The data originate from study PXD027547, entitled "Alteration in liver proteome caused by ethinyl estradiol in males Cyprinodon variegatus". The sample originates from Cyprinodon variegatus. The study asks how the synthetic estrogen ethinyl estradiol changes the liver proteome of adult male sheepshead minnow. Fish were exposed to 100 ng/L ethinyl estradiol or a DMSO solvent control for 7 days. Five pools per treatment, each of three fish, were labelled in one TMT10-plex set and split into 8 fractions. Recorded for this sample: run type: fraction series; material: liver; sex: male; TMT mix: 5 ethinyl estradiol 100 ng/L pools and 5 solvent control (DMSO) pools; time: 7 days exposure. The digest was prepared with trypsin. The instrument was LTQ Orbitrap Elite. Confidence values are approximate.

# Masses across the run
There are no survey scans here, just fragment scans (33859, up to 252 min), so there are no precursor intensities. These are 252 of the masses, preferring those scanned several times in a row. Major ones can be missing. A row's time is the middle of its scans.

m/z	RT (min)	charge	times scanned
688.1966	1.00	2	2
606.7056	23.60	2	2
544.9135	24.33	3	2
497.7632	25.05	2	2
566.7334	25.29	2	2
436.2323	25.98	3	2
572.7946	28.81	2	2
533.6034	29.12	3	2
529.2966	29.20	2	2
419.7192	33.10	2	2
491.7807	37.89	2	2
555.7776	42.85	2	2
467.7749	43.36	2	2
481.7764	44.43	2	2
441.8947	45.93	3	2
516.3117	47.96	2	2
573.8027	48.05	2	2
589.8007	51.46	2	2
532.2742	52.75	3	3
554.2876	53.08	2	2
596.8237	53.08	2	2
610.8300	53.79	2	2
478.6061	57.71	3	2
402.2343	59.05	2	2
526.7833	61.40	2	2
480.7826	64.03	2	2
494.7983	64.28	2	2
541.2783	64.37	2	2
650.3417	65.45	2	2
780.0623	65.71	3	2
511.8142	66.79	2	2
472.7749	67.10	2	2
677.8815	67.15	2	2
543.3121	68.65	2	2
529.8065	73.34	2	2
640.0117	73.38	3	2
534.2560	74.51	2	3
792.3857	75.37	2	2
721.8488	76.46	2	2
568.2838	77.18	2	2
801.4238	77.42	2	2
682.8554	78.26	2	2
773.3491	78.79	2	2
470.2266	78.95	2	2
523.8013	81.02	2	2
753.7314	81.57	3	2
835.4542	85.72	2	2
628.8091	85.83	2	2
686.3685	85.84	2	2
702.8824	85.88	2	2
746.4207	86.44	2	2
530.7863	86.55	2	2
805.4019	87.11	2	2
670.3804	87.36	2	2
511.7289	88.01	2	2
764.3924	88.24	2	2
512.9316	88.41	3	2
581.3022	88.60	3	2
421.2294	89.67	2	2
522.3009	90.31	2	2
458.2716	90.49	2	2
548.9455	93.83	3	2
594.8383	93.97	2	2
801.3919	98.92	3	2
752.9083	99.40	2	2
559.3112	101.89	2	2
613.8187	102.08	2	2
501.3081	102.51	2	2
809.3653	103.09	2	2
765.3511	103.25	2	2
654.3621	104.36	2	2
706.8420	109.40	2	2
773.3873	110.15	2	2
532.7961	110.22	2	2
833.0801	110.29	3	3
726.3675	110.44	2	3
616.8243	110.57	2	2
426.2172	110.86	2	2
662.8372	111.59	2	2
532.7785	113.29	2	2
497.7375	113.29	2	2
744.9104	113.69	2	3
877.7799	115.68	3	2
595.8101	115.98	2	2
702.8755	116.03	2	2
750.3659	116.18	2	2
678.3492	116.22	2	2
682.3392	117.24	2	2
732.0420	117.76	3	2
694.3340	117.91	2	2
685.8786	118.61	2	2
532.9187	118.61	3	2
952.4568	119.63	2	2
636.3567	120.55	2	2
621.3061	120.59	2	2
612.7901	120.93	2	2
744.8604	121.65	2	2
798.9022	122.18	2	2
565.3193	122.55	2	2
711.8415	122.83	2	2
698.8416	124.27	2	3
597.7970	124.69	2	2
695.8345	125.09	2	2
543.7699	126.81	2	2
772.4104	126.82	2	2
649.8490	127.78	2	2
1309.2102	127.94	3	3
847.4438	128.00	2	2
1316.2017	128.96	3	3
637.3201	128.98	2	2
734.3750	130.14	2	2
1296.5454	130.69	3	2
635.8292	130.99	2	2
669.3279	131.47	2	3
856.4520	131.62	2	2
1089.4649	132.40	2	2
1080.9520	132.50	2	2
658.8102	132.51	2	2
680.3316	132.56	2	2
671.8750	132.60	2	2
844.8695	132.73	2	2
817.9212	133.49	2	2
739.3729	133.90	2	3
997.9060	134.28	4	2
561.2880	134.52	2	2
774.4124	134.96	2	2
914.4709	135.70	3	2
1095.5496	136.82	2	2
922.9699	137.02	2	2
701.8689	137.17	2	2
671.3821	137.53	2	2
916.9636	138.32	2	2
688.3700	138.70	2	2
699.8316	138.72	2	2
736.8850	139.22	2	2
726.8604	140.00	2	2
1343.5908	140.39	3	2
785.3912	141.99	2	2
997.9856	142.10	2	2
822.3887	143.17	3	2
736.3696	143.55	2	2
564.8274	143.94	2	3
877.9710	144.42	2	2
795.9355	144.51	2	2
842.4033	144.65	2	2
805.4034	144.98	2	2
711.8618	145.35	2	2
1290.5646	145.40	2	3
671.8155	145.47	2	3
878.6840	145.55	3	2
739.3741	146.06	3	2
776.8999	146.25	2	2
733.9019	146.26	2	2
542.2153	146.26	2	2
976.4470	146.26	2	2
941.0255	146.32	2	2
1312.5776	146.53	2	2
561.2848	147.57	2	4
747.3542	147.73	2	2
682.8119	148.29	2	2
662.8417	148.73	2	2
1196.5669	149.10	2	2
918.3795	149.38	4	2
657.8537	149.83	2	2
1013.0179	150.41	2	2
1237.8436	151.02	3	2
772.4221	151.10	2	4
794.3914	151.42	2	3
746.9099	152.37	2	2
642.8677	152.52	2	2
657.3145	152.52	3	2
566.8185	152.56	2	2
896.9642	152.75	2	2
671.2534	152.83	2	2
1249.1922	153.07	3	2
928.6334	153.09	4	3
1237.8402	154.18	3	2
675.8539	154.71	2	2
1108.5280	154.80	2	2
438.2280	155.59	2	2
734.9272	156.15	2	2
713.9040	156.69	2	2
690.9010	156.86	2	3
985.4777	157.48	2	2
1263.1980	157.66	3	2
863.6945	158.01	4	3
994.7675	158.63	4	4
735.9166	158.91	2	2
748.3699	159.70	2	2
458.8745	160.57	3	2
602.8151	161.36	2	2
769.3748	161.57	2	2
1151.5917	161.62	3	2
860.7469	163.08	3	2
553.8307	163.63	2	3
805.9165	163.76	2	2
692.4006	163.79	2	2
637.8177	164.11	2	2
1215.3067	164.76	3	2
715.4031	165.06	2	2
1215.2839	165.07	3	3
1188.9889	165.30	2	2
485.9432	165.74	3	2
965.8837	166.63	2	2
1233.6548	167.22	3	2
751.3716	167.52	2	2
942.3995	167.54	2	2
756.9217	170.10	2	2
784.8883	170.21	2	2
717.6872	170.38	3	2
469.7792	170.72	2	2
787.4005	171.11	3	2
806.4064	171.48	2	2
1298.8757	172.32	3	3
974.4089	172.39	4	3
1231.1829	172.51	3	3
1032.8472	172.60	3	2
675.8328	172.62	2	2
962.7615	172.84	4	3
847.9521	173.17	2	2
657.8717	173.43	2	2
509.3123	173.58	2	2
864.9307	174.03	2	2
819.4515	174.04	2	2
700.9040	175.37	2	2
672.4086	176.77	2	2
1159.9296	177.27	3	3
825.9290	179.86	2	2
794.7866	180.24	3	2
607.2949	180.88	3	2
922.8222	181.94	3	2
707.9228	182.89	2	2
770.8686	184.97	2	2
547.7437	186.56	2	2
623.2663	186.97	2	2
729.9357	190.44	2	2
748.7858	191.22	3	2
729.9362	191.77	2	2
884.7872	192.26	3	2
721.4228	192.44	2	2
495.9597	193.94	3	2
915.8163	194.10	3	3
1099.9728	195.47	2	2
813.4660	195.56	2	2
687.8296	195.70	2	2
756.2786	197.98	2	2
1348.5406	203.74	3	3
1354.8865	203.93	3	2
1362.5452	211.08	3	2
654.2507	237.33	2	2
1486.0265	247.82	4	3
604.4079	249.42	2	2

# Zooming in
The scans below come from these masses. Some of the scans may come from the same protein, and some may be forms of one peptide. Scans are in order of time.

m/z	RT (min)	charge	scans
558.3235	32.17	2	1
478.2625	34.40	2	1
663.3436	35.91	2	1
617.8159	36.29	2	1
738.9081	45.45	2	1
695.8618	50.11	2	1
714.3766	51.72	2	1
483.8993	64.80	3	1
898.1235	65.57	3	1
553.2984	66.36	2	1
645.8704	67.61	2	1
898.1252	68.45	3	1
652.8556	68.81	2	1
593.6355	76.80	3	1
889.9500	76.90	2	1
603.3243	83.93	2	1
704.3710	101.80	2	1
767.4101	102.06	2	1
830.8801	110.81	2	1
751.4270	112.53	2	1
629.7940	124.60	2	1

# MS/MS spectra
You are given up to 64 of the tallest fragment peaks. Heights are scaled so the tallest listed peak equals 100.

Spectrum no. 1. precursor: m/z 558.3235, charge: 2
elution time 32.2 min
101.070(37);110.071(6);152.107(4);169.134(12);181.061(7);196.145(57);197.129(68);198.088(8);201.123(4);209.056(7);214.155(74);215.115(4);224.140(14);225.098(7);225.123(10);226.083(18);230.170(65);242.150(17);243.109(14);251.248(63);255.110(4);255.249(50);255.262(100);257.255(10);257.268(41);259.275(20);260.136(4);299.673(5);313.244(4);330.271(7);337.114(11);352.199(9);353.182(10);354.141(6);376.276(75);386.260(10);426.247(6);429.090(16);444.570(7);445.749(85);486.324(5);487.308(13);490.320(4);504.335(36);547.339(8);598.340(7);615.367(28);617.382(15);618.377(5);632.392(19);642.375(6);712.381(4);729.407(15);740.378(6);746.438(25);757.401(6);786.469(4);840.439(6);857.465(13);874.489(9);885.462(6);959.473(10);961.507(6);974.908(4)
Best hit: QIQNQQK[TMT6plex]
Conf.: 0.99
Fragment matches: a_1 (101.070); a_2 (214.155); b_2-H2O (224.140); b_2-NH3 (225.123); tag ion (230.170); b_2 (242.150); b_3-H2O (352.199); b_3-NH3 (353.182); y_1 (376.276); y_2-H2O (486.324); y_2-NH3 (487.308); y_2 (504.335); y_3-NH3 (615.367); y_3 (632.392); y_4-NH3 (729.407); b_6 (740.378); y_4 (746.438); y_5-NH3 (857.465); y_5 (874.489)

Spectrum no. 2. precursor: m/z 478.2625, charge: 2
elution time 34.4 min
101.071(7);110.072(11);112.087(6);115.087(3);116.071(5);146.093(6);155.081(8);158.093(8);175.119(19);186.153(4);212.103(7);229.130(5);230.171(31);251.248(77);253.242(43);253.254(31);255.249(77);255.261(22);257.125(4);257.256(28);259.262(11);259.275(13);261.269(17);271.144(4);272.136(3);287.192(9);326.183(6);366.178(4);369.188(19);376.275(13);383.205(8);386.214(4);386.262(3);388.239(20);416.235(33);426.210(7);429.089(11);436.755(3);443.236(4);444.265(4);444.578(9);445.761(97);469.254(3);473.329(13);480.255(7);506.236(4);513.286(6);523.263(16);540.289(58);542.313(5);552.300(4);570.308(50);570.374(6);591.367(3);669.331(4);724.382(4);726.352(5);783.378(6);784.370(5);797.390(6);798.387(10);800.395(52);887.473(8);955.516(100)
Best hit: [TMT6plex]-GEPGPGGR
Conf.: 0.99
Fragment matches: imm(R-NH3) (112.087); y_1-NH3 (158.093); y_1 (175.119); internal-GPG (212.103); tag ion (230.171); y_3-NH3 (272.136); b_1 (287.192); internal-PGPGG (366.178); y_4-NH3 (369.188); y_4 (386.214); a_2 (388.239); b_2 (416.235); y_5-NH3 (426.210); y_5 (443.236); precursor-H2O++ (469.254); b_3 (513.286); y_6-NH3 (523.263); y_6 (540.289); a_4 (542.313); b_4-H2O (552.300); b_4 (570.308); y_7 (669.331); b_6 (724.382); precursor (955.516)

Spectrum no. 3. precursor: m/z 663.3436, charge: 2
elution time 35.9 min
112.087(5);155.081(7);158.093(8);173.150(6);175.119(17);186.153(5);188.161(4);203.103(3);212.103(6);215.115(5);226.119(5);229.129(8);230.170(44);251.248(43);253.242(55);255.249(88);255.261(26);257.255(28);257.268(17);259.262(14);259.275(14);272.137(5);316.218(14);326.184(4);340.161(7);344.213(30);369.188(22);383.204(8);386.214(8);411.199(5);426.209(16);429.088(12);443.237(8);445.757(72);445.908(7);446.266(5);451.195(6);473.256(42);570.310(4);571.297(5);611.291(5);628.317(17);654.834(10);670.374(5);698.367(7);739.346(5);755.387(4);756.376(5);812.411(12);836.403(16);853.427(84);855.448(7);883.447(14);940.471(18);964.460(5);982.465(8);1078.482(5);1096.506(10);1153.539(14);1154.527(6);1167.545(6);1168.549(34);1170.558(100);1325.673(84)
Best hit: [TMT6plex]-NEPQGGAGPGGR
Conf.: 0.99
Fragment matches: imm(R-NH3) (112.087); y_1-NH3 (158.093); y_1 (175.119); internal-GPG (212.103); y_2-NH3 (215.115); internal-AGP (226.119); tag ion (230.170); y_3-NH3 (272.137); a_1 (316.218); internal-PQGG (340.161); b_1 (344.213); y_4-NH3 (369.188); y_4 (386.214); internal-PQGGA (411.199); y_5-NH3 (426.209); y_5 (443.237); b_2 (473.256); b_3 (570.310); y_7 (571.297); y_8-NH3 (611.291); y_8 (628.317); precursor-NH3++ (654.834); a_4 (670.374); b_4 (698.367); y_9-NH3 (739.346); b_5 (755.387); y_9 (756.376); b_6 (812.411); y_10-NH3 (836.403); y_10 (853.427); a_7 (855.448); b_7 (883.447); b_8 (940.471); y_11-H2O (964.460); y_11 (982.465); precursor (1325.673)

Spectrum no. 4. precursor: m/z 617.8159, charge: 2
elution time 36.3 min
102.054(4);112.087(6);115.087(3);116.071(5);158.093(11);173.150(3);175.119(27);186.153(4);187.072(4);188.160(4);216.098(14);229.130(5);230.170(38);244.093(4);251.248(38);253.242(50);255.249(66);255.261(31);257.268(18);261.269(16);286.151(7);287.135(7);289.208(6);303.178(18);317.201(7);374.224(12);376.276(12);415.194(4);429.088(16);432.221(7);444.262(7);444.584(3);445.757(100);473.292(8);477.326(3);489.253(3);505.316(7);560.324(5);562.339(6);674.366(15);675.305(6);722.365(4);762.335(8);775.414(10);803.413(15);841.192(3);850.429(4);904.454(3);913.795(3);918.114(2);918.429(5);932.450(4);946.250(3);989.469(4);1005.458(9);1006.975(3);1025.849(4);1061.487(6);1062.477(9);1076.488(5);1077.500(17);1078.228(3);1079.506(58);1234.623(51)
Best hit: [TMT6plex]-SGVSGGEEGAR
Conf.: 0.99
Fragment matches: imm(E) (102.054); imm(R-NH3) (112.087); y_1-NH3 (158.093); y_1 (175.119); y_2-NH3 (229.130); tag ion (230.170); internal-GGE (244.093); y_3-NH3 (286.151); a_1 (289.208); y_3 (303.178); b_1 (317.201); b_2 (374.224); y_4-NH3 (415.194); y_4 (432.221); b_3 (473.292); b_4 (560.324); b_6 (674.366); y_7 (675.305); y_8 (762.335); a_7 (775.414); b_7 (803.413); a_8 (904.454); y_10 (918.429); b_8 (932.450); b_9 (989.469); precursor (1234.623)

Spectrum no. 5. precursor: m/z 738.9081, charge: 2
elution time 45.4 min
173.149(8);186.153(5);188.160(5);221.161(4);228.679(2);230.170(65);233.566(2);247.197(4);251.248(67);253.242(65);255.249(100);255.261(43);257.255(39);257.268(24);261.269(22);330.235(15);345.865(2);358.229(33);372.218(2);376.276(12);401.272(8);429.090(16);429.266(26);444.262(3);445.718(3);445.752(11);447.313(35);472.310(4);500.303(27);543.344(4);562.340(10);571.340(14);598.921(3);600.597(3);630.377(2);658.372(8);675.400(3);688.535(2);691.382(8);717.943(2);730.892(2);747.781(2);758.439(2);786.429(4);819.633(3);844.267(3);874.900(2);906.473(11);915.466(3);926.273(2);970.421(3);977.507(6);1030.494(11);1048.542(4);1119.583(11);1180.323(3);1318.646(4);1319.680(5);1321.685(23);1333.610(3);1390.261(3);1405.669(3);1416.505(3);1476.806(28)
Best hit: [TMT6plex]-QAAASQEDAK[TMT6plex]
Conf.: 0.99
Fragment matches: tag ion (230.170); a_1 (330.235); b_1 (358.229); y_1 (376.276); a_2 (401.272); b_2 (429.266); y_2 (447.313); a_3 (472.310); b_3 (500.303); a_4 (543.344); y_3 (562.340); b_4 (571.340); a_5 (630.377); b_5 (658.372); y_4 (691.382); a_6 (758.439); b_6 (786.429); y_6 (906.473); b_7 (915.466); y_7 (977.507); b_8 (1030.494); y_8 (1048.542); y_9 (1119.583); precursor (1476.806)

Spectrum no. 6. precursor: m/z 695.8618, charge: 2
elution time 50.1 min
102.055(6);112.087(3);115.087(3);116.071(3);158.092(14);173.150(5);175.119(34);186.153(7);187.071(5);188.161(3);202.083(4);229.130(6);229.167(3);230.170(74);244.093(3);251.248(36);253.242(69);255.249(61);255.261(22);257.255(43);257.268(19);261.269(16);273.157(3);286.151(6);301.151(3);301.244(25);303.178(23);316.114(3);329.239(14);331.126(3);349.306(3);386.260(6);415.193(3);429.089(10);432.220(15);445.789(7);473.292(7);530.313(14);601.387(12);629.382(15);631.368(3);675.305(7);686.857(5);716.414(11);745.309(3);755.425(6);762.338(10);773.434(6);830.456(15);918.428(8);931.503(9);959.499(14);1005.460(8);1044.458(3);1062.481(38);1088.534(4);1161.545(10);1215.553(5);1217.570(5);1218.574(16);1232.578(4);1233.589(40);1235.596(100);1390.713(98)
Against scan 4, the neutral mass is about 156.09 Da heavier. Shared peaks include scan 4's y_1, y_3, y_4, y_7, y_8 and y_10. Moved by the same mass: scan 4's b_1 to 473.292 (b_3 here), b_2 to 530.313 (b_4 here), b_3 to 629.382 (b_5 here), b_4 to 716.414 (b_6 here), b_6 to 830.456 (b_8 here).
Best hit: [TMT6plex]-VGSGVSGGEEGAR
Conf.: 0.99
Fragment matches: imm(E) (102.055); imm(R-NH3) (112.087); y_1-NH3 (158.092); y_1 (175.119); internal-GSG (202.083); y_2-NH3 (229.130); tag ion (230.170); internal-GGE (244.093); y_3-NH3 (286.151); internal-GSGV (301.151); a_1 (301.244); y_3 (303.178); internal-GEE (316.114); b_1 (329.239); internal-SGGE (331.126); b_2 (386.260); y_4-NH3 (415.193); y_4 (432.220); b_3 (473.292); b_4 (530.313); a_5 (601.387); b_5 (629.382); y_7 (675.305); precursor-H2O++ (686.857); b_6 (716.414); y_8-NH3 (745.309); b_7-H2O (755.425); y_8 (762.338); b_7 (773.434); b_8 (830.456); y_10 (918.428); a_9 (931.503); b_9 (959.499); y_11 (1005.460); y_12 (1062.481); b_10 (1088.534); precursor (1390.713)

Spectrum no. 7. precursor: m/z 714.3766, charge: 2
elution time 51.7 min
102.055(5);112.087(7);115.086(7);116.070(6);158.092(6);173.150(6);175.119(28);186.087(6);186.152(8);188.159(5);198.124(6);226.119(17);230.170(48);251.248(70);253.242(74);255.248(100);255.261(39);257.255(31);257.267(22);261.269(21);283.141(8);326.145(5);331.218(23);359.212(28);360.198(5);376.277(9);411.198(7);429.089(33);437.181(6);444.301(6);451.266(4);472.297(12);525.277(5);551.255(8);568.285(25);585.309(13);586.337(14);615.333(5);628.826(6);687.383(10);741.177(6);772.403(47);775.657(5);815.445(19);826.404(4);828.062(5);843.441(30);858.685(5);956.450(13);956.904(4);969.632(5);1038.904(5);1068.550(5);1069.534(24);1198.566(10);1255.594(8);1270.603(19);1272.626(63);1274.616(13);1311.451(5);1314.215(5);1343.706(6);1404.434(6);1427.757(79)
Best hit: [TMT6plex]-ELNEGAPQGQR
Conf.: 0.99
Fragment matches: imm(E) (102.055); imm(R-NH3) (112.087); y_1-NH3 (158.092); y_1 (175.119); internal-GAP (226.119); tag ion (230.170); internal-PQG (283.141); a_1 (331.218); b_1 (359.212); y_3 (360.198); internal-PQGQ (411.198); a_2 (444.301); b_2 (472.297); y_5-NH3 (568.285); y_5 (585.309); b_3 (586.337); b_5 (772.403); a_6 (815.445); b_6 (843.441); y_9 (956.450); b_8 (1068.550); y_10 (1069.534)

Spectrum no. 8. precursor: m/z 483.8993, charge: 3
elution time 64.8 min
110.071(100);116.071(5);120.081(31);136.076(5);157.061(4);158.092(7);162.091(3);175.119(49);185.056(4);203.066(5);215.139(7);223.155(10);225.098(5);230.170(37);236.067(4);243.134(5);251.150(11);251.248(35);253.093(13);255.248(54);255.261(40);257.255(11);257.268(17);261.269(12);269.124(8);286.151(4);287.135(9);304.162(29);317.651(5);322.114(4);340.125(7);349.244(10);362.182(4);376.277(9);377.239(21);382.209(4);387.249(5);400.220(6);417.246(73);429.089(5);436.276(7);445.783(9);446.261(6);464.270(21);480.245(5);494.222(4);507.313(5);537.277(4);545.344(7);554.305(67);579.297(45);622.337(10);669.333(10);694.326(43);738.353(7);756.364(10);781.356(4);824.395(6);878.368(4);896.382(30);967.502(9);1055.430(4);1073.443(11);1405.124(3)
Best hit: [TMT6plex]-FSDDSDHLER
Conf.: 0.99
Fragment matches: imm(H) (110.071); imm(F) (120.081); y_1-NH3 (158.092); y_1 (175.119); internal-SD-H2O (185.056); internal-SD (203.066); internal-LE-CO (215.139); internal-HL-CO (223.155); internal-DH-CO (225.098); tag ion (230.170); internal-LE (243.134); internal-HL (251.150); internal-DH (253.093); y_2-H2O (286.151); y_2-NH3 (287.135); y_2 (304.162); internal-SDH-H2O (322.114); internal-SDH (340.125); a_1 (349.244); b_1 (377.239); y_3-NH3 (400.220); y_3 (417.246); a_2 (436.276); b_2-H2O (446.261); b_2 (464.270); y_4-NH3 (537.277); y_4 (554.305); b_3 (579.297); y_5 (669.333); b_4 (694.326); y_6-H2O (738.353); y_6 (756.364); b_5 (781.356); b_6-H2O (878.368); b_6 (896.382); y_9-H2O (1055.430); y_9 (1073.443)

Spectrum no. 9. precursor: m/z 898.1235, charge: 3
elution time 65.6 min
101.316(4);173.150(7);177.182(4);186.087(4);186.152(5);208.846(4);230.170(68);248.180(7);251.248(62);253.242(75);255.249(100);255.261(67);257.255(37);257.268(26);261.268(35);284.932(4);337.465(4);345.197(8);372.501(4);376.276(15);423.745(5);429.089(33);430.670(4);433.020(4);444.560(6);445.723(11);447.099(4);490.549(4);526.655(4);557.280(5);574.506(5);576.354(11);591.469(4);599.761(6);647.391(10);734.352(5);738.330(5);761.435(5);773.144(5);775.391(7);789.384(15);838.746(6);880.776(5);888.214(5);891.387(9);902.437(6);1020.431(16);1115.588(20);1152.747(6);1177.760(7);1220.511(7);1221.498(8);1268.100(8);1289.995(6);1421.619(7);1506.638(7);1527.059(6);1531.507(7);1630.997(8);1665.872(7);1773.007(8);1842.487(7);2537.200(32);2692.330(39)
Best hit: [TMT6plex]-N[Deamidated]GSGSEEEAEK[TMT6plex]PEQNAAEK[TMT6plex]
Conf.: 0.90
Fragment matches: tag ion (230.170); b_1 (345.197); y_1 (376.276); y_3 (576.354); y_4 (647.391); y_5 (761.435); b_11++ (789.384); b_7 (891.387); b_13++ (902.437); b_8 (1020.431); y_8 (1115.588); b_10 (1220.511)

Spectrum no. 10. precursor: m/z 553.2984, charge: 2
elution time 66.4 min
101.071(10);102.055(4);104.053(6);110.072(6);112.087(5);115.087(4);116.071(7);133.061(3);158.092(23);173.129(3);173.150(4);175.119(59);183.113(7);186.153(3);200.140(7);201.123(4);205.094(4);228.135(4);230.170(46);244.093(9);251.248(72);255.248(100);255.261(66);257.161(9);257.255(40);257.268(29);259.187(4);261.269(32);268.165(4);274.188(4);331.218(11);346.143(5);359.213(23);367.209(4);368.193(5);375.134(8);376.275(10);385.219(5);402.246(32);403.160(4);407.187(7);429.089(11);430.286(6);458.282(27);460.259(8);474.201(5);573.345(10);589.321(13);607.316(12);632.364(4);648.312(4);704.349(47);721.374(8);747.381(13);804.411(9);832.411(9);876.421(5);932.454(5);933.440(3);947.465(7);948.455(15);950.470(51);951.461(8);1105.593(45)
Best hit: [TMT6plex]-EVMDQVR
Conf.: 0.98
Fragment matches: imm(Q) (101.071); imm(E) (102.055); imm(M) (104.053); imm(R-NH3) (112.087); y_1-NH3 (158.092); y_1 (175.119); tag ion (230.170); y_2-NH3 (257.161); y_2 (274.188); a_1 (331.218); internal-VMD (346.143); b_1 (359.213); internal-MDQ (375.134); y_3-NH3 (385.219); y_3 (402.246); a_2 (430.286); b_2 (458.282); internal-VMDQ (474.201); b_3 (589.321); y_5 (648.312); b_4 (704.349); y_6 (747.381); a_5 (804.411); b_5 (832.411); precursor (1105.593)

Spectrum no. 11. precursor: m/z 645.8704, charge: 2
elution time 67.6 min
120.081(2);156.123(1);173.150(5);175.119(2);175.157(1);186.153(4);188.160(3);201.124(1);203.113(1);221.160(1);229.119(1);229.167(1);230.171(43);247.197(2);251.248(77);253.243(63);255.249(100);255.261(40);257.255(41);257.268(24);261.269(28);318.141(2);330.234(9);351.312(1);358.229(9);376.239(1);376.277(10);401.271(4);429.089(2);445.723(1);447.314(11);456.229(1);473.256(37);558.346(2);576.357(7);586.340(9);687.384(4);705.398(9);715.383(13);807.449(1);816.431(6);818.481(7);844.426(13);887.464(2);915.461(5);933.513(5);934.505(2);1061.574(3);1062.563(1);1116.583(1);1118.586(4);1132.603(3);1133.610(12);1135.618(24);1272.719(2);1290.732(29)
Best hit: [TMT6plex]-QDIEEAK[TMT6plex]
Conf.: 0.95
Fragment matches: tag ion (230.171); a_1 (330.234); b_1 (358.229); y_1 (376.277); y_2 (447.314); b_2-NH3 (456.229); b_2 (473.256); a_3 (558.346); y_3 (576.357); b_3 (586.340); y_4-H2O (687.384); y_4 (705.398); b_4 (715.383); a_5 (816.431); y_5 (818.481); b_5 (844.426); a_6 (887.464); b_6 (915.461); y_6 (933.513); precursor (1290.732)

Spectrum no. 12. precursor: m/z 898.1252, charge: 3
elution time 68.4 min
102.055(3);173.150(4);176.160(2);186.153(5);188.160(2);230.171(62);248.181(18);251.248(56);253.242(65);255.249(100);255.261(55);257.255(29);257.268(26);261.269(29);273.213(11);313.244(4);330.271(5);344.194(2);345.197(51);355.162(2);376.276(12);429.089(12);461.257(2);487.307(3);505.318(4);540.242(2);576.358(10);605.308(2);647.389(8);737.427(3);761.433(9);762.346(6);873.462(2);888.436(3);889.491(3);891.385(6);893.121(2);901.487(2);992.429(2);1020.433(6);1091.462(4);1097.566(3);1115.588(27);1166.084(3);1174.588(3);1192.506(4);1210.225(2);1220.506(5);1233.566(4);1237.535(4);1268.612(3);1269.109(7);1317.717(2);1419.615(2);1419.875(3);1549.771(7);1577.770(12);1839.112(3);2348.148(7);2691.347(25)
The same precursor as scan 9, but 3 min later. The peaks in common include scan 9's b_7, b_8, b_10, y_1, y_3, y_4, y_5 and y_8.
Best hit: [TMT6plex]-N[Deamidated]GSGSEEEAEK[TMT6plex]PEQNAAEK[TMT6plex]
Conf.: 0.99
Fragment matches: imm(E) (102.055); tag ion (230.171); b_1 (345.197); internal-PEQ (355.162); y_1 (376.276); a_3 (461.257); y_2-H2O (487.307); y_2 (505.318); internal-PEQNA (540.242); y_3 (576.358); y_4 (647.389); y_5 (761.433); b_6 (762.346); y_6 (889.491); b_7 (891.385); y_12++ (901.487); b_8 (1020.433); b_9 (1091.462); y_8-H2O (1097.566); y_8 (1115.588); y_18-NH3++ (1166.084); y_18++ (1174.588); b_10 (1220.506); a_11 (1549.771); b_11 (1577.770); y_18 (2348.148)

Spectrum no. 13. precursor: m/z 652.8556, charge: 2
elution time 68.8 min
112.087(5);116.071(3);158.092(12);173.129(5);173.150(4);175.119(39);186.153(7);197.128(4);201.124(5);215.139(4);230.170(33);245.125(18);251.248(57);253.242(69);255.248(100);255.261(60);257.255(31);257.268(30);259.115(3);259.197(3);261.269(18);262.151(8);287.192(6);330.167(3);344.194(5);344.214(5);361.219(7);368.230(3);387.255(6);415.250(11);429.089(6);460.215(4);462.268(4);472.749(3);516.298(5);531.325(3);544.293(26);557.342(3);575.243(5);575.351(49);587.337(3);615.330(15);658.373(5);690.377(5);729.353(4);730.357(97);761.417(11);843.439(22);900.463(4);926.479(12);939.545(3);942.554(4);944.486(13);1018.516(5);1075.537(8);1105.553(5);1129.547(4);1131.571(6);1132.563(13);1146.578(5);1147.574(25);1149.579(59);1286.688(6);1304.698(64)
Best hit: [TMT6plex]-GGAEADLTVSR
Conf.: 0.99
Fragment matches: imm(R-NH3) (112.087); y_1-NH3 (158.092); y_1 (175.119); tag ion (230.170); y_2-NH3 (245.125); a_1 (259.197); y_2 (262.151); b_1 (287.192); internal-DLT (330.167); y_3-NH3 (344.194); b_2 (344.214); y_3 (361.219); a_3 (387.255); b_3 (415.250); y_4 (462.268); a_4 (516.298); b_4 (544.293); y_5-H2O (557.342); y_5 (575.351); a_5 (587.337); b_5 (615.330); y_6 (690.377); b_6 (730.357); y_7 (761.417); b_7 (843.439); b_8-H2O (926.479); b_8 (944.486); y_10 (1018.516); precursor (1304.698)

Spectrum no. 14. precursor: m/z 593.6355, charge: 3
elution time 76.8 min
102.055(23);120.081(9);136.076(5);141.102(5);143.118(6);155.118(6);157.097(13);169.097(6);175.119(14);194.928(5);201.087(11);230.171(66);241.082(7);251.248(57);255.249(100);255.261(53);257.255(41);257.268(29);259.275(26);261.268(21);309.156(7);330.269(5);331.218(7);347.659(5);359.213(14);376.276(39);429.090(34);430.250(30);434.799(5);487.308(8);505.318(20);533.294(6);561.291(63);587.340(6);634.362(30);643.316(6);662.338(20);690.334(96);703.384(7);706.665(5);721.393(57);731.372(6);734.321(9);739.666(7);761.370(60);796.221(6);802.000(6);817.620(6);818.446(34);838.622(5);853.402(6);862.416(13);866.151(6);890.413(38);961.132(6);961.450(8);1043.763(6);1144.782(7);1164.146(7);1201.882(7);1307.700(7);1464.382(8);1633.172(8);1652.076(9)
Best hit: [TMT6plex]-EAMEAEAPSEEK[TMT6plex]
Conf.: 0.99
Fragment matches: imm(E) (102.055); internal-AP-CO (141.102); internal-AP (169.097); internal-EA (201.087); tag ion (230.171); a_1 (331.218); b_1 (359.213); y_1 (376.276); b_2 (430.250); y_2-H2O (487.308); y_2 (505.318); a_3 (533.294); b_3 (561.291); y_3 (634.362); a_4 (662.338); b_4 (690.334); y_4-H2O (703.384); y_4 (721.393); b_5 (761.370); y_5 (818.446); a_6 (862.416); b_6 (890.413); b_7 (961.450)

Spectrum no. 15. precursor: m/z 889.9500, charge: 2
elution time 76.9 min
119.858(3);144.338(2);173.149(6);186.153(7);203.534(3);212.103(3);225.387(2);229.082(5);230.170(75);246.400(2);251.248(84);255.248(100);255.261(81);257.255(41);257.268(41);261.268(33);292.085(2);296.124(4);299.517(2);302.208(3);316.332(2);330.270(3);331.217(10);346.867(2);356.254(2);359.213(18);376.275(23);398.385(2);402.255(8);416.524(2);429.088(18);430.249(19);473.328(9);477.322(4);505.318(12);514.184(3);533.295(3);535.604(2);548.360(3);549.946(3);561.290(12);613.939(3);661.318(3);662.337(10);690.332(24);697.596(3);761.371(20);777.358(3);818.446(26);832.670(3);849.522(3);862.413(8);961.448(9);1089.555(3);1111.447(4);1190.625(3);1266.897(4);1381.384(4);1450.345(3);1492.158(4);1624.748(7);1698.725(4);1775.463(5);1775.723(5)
Same neutral mass as scan 14, in a different charge state and at about the same time. Recurring here: scan 14's b_2, b_3, b_4, b_5, b_7, y_1, y_2 and y_5.
Best hit: [TMT6plex]-EAMEAEAPSEEK[TMT6plex]
Conf.: 0.99
Fragment matches: tag ion (230.170); a_1 (331.217); b_1 (359.213); y_1 (376.275); a_2 (402.255); b_2 (430.249); y_2 (505.318); a_3 (533.295); b_3 (561.290); a_4 (662.337); b_4 (690.332); b_5 (761.371); y_5 (818.446); b_7 (961.448); y_8 (1089.555)

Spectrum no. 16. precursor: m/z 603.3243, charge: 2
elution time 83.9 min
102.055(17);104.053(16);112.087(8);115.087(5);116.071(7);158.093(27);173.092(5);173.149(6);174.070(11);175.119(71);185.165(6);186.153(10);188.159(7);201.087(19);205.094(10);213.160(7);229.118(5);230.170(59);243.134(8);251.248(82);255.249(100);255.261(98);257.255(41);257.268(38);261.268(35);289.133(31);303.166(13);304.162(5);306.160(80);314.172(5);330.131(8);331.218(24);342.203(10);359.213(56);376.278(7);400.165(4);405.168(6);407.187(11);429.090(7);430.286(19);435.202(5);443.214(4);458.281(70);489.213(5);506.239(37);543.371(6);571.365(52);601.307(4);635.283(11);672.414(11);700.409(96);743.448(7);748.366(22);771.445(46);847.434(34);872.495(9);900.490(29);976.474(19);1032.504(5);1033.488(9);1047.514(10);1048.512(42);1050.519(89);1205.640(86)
Best hit: [TMT6plex]-EVIEAEMR
Conf.: 0.99
Fragment matches: imm(E) (102.055); imm(M) (104.053); imm(R-NH3) (112.087); y_1-NH3 (158.093); internal-EA-CO (173.092); y_1 (175.119); internal-VI-CO (185.165); internal-EA (201.087); internal-VI (213.160); tag ion (230.170); internal-IE (243.134); y_2-NH3 (289.133); y_2 (306.160); internal-IEA (314.172); internal-EAE (330.131); a_1 (331.218); internal-VIE (342.203); b_1 (359.213); a_2 (430.286); y_3 (435.202); internal-IEAE (443.214); b_2 (458.281); y_4-NH3 (489.213); y_4 (506.239); a_3 (543.371); b_3 (571.365); y_5 (635.283); a_4 (672.414); b_4 (700.409); a_5 (743.448); y_6 (748.366); b_5 (771.445); y_7 (847.434); a_6 (872.495); b_6 (900.490); precursor (1205.640)

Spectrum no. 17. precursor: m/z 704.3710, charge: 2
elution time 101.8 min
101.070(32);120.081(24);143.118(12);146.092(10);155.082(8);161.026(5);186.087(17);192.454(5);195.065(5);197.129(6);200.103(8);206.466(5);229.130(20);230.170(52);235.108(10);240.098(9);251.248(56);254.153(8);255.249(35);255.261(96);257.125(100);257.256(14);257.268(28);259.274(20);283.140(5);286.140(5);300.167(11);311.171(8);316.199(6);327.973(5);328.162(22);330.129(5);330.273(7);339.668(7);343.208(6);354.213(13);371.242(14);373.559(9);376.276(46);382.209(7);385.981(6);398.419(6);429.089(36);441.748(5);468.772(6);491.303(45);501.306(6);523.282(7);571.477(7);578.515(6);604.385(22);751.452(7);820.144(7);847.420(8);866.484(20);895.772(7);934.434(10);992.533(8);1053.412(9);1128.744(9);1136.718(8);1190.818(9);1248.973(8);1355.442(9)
Best hit: AGQAVDDFIDK[TMT6plex]
Conf.: 0.99
Fragment matches: a_2 (101.070); imm(F) (120.081); a_3 (229.130); tag ion (230.170); b_3-NH3 (240.098); b_3 (257.125); internal-AVD (286.140); a_4 (300.167); b_4 (328.162); internal-VDD (330.129); y_1 (376.276); y_2 (491.303); y_3 (604.385); y_4 (751.452); y_5 (866.484)

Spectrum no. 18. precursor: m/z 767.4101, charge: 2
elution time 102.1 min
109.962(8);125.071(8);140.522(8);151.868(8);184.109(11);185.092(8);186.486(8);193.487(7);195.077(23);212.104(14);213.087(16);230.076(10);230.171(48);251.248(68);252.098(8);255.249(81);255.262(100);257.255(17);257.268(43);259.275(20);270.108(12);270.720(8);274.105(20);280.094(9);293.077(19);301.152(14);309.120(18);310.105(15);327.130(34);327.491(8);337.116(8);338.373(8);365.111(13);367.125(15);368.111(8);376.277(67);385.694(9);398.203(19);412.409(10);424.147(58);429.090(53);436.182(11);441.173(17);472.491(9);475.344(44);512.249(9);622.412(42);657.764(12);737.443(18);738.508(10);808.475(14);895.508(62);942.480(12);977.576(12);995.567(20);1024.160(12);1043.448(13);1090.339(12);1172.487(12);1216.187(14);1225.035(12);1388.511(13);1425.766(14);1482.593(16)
Best hit: NPDGGVVSADFVK[TMT6plex]
Conf.: 0.99
Fragment matches: a_2 (184.109); b_2-NH3 (195.077); b_2 (212.104); internal-DGG (230.076); tag ion (230.171); internal-PDG (270.108); internal-SAD (274.105); b_3-H2O (309.120); b_3-NH3 (310.105); b_3 (327.130); b_4-NH3 (367.125); y_1 (376.277); b_5-NH3 (424.147); b_5 (441.173); y_2 (475.344); y_3 (622.412); y_4 (737.443); y_5 (808.475); y_6 (895.508)

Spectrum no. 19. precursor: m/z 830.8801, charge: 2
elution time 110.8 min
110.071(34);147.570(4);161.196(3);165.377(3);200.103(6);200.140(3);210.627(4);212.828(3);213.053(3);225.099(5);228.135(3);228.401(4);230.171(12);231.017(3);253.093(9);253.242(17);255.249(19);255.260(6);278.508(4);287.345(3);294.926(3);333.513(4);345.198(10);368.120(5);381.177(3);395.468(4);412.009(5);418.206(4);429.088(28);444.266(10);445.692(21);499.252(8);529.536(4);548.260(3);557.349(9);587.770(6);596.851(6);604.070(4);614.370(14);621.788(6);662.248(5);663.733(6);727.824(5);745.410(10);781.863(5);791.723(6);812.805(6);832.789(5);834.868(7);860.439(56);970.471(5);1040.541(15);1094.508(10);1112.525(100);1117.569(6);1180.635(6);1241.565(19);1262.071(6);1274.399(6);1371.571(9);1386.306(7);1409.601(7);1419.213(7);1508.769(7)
Best hit: [TMT6plex]-DVLGMDHDEMAQA
Conf.: 0.99
Fragment matches: imm(H) (110.071); y_2-H2O (200.103); internal-DH-CO (225.099); tag ion (230.171); internal-DH (253.093); b_1 (345.198); internal-DHD (368.120); b_2 (444.266); b_7++ (499.252); b_3 (557.349); b_4 (614.370); b_5 (745.410); b_6 (860.439); b_8-H2O (1094.508); b_8 (1112.525); b_9 (1241.565)

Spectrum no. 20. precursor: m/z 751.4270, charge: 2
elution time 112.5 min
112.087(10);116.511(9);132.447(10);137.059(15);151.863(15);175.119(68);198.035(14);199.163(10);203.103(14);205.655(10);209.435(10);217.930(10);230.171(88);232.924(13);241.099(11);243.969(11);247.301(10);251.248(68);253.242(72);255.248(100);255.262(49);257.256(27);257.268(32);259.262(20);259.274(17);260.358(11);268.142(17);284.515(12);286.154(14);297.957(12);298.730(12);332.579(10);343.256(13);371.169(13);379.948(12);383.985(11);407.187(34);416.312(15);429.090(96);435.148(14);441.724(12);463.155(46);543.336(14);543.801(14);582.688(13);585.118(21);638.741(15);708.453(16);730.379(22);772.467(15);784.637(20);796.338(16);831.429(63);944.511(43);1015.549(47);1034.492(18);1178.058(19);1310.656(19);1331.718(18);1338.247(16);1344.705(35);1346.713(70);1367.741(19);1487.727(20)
Best hit: [TMT6plex]-LEEETLAIAQR
Conf.: 0.98
Fragment matches: imm(R-NH3) (112.087); y_1 (175.119); tag ion (230.171); y_2-NH3 (286.154); b_1 (343.256); b_4 (730.379); y_7 (772.467); b_5 (831.429); b_6 (944.511); b_7 (1015.549)

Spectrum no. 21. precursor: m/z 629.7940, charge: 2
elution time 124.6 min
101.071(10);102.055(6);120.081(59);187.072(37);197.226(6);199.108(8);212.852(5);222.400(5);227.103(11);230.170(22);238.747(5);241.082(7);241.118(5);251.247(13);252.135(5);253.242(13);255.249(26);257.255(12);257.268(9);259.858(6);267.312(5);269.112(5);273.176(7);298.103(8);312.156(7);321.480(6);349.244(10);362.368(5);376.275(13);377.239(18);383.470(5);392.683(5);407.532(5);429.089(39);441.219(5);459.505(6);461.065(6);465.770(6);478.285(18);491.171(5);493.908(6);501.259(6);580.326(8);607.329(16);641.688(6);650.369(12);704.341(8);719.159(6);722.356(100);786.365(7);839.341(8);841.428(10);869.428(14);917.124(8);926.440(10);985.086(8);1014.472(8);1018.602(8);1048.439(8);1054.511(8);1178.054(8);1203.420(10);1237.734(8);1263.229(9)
Best hit: [TMT6plex]-FTEDFGQEG
Conf.: 0.99
Fragment matches: imm(Q) (101.071); imm(E) (102.055); imm(F) (120.081); y_2-H2O (187.072); tag ion (230.170); a_1 (349.244); b_1 (377.239); b_2 (478.285); b_3 (607.329); b_4-H2O (704.341); b_4 (722.356); a_5 (841.428); b_5 (869.428); b_6 (926.440); b_7 (1054.511)

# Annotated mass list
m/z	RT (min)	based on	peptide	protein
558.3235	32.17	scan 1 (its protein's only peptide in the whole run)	QIQNQQK[TMT6plex]	cAMP-dependent protein kinase type I-alpha regulatory subunit (A0A3Q2EGF4) (rests on one peptide)
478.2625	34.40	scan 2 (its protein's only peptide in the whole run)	[TMT6plex]-GEPGPGGR	Collagen, type XII, alpha 1b (A0A3Q2D309) (rests on one peptide)
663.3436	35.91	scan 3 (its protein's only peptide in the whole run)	[TMT6plex]-NEPQGGAGPGGR	small monomeric GTPase (A0A3Q2CQR0) (rests on one peptide)
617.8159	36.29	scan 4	[TMT6plex]-SGVSGGEEGAR	6-phosphogluconate dehydrogenase, decarboxylating (A0A3Q2FZD7)
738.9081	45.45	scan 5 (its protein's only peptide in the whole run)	[TMT6plex]-QAAASQEDAK[TMT6plex]	Aminoacyl tRNA synthetase complex interacting multifunctional protein 1a (A0A3Q2FDV9) (rests on one peptide)
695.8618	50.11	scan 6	[TMT6plex]-VGSGVSGGEEGAR	6-phosphogluconate dehydrogenase, decarboxylating (A0A3Q2FZD7)
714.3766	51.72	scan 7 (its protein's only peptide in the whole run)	[TMT6plex]-ELNEGAPQGQR	Phospholipase A2-activating protein (A0A3Q2D3U2) (rests on one peptide)
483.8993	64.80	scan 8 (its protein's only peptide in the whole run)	[TMT6plex]-FSDDSDHLER	Hemopexin a (A0A3Q2DKT4) (rests on one peptide)
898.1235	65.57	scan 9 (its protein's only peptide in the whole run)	[TMT6plex]-N[Deamidated]GSGSEEEAEK[TMT6plex]PEQNAAEK[TMT6plex]	GrpE protein homolog (A0A3Q2D0Z2) (rests on one peptide)
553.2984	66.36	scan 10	[TMT6plex]-EVMDQVR	Splicing factor 3A subunit 1 (A0A3Q2CEJ2)
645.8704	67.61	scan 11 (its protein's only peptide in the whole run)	[TMT6plex]-QDIEEAK[TMT6plex]	Carnitine O-acetyltransferase (A0A3Q2CZ23) (rests on one peptide)
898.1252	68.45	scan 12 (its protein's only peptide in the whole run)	[TMT6plex]-N[Deamidated]GSGSEEEAEK[TMT6plex]PEQNAAEK[TMT6plex]	GrpE protein homolog (A0A3Q2D0Z2) (rests on one peptide)
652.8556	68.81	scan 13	[TMT6plex]-GGAEADLTVSR	Sarcosine dehydrogenase, mitochondrial (A0A3Q2E2A2)
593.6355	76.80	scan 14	[TMT6plex]-EAMEAEAPSEEK[TMT6plex]	MICOS complex subunit MIC60 (A0A3Q2DCU4)
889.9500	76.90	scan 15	[TMT6plex]-EAMEAEAPSEEK[TMT6plex]	MICOS complex subunit MIC60 (A0A3Q2DCU4)
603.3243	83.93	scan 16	[TMT6plex]-EVIEAEMR	MICOS complex subunit MIC60 (A0A3Q2DCU4)
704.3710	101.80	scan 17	AGQAVDDFIDK[TMT6plex]	6-phosphogluconate dehydrogenase, decarboxylating (A0A3Q2FZD7)
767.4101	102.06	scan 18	NPDGGVVSADFVK[TMT6plex]	Sarcosine dehydrogenase, mitochondrial (A0A3Q2E2A2)
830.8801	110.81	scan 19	[TMT6plex]-DVLGMDHDEMAQA	6-phosphogluconate dehydrogenase, decarboxylating (A0A3Q2FZD7)
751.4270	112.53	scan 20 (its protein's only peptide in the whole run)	[TMT6plex]-LEEETLAIAQR	Enoyl-CoA hydratase domain-containing protein 3, mitochondrial (A0A3Q2DQE2) (rests on one peptide)
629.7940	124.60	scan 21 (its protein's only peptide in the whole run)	[TMT6plex]-FTEDFGQEG	vesicle-fusing ATPase (A0A3Q2DLB2) (rests on one peptide)

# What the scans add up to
- Scans 4, 6, 17 and 19: 4 peptides of 6-phosphogluconate dehydrogenase, decarboxylating (A0A3Q2FZD7). These scans cover residues 77-87, 124-136 and 207-219 of its 483 residues.
- Scans 13 and 18: 2 peptides of Sarcosine dehydrogenase, mitochondrial (A0A3Q2E2A2). These scans cover residues 618-628 and 875-887 of its 922 residues.
- Scans 14, 15 and 16: 2 peptides of MICOS complex subunit MIC60 (A0A3Q2DCU4). These scans cover residues 182-193 and 391-398 of its 674 residues.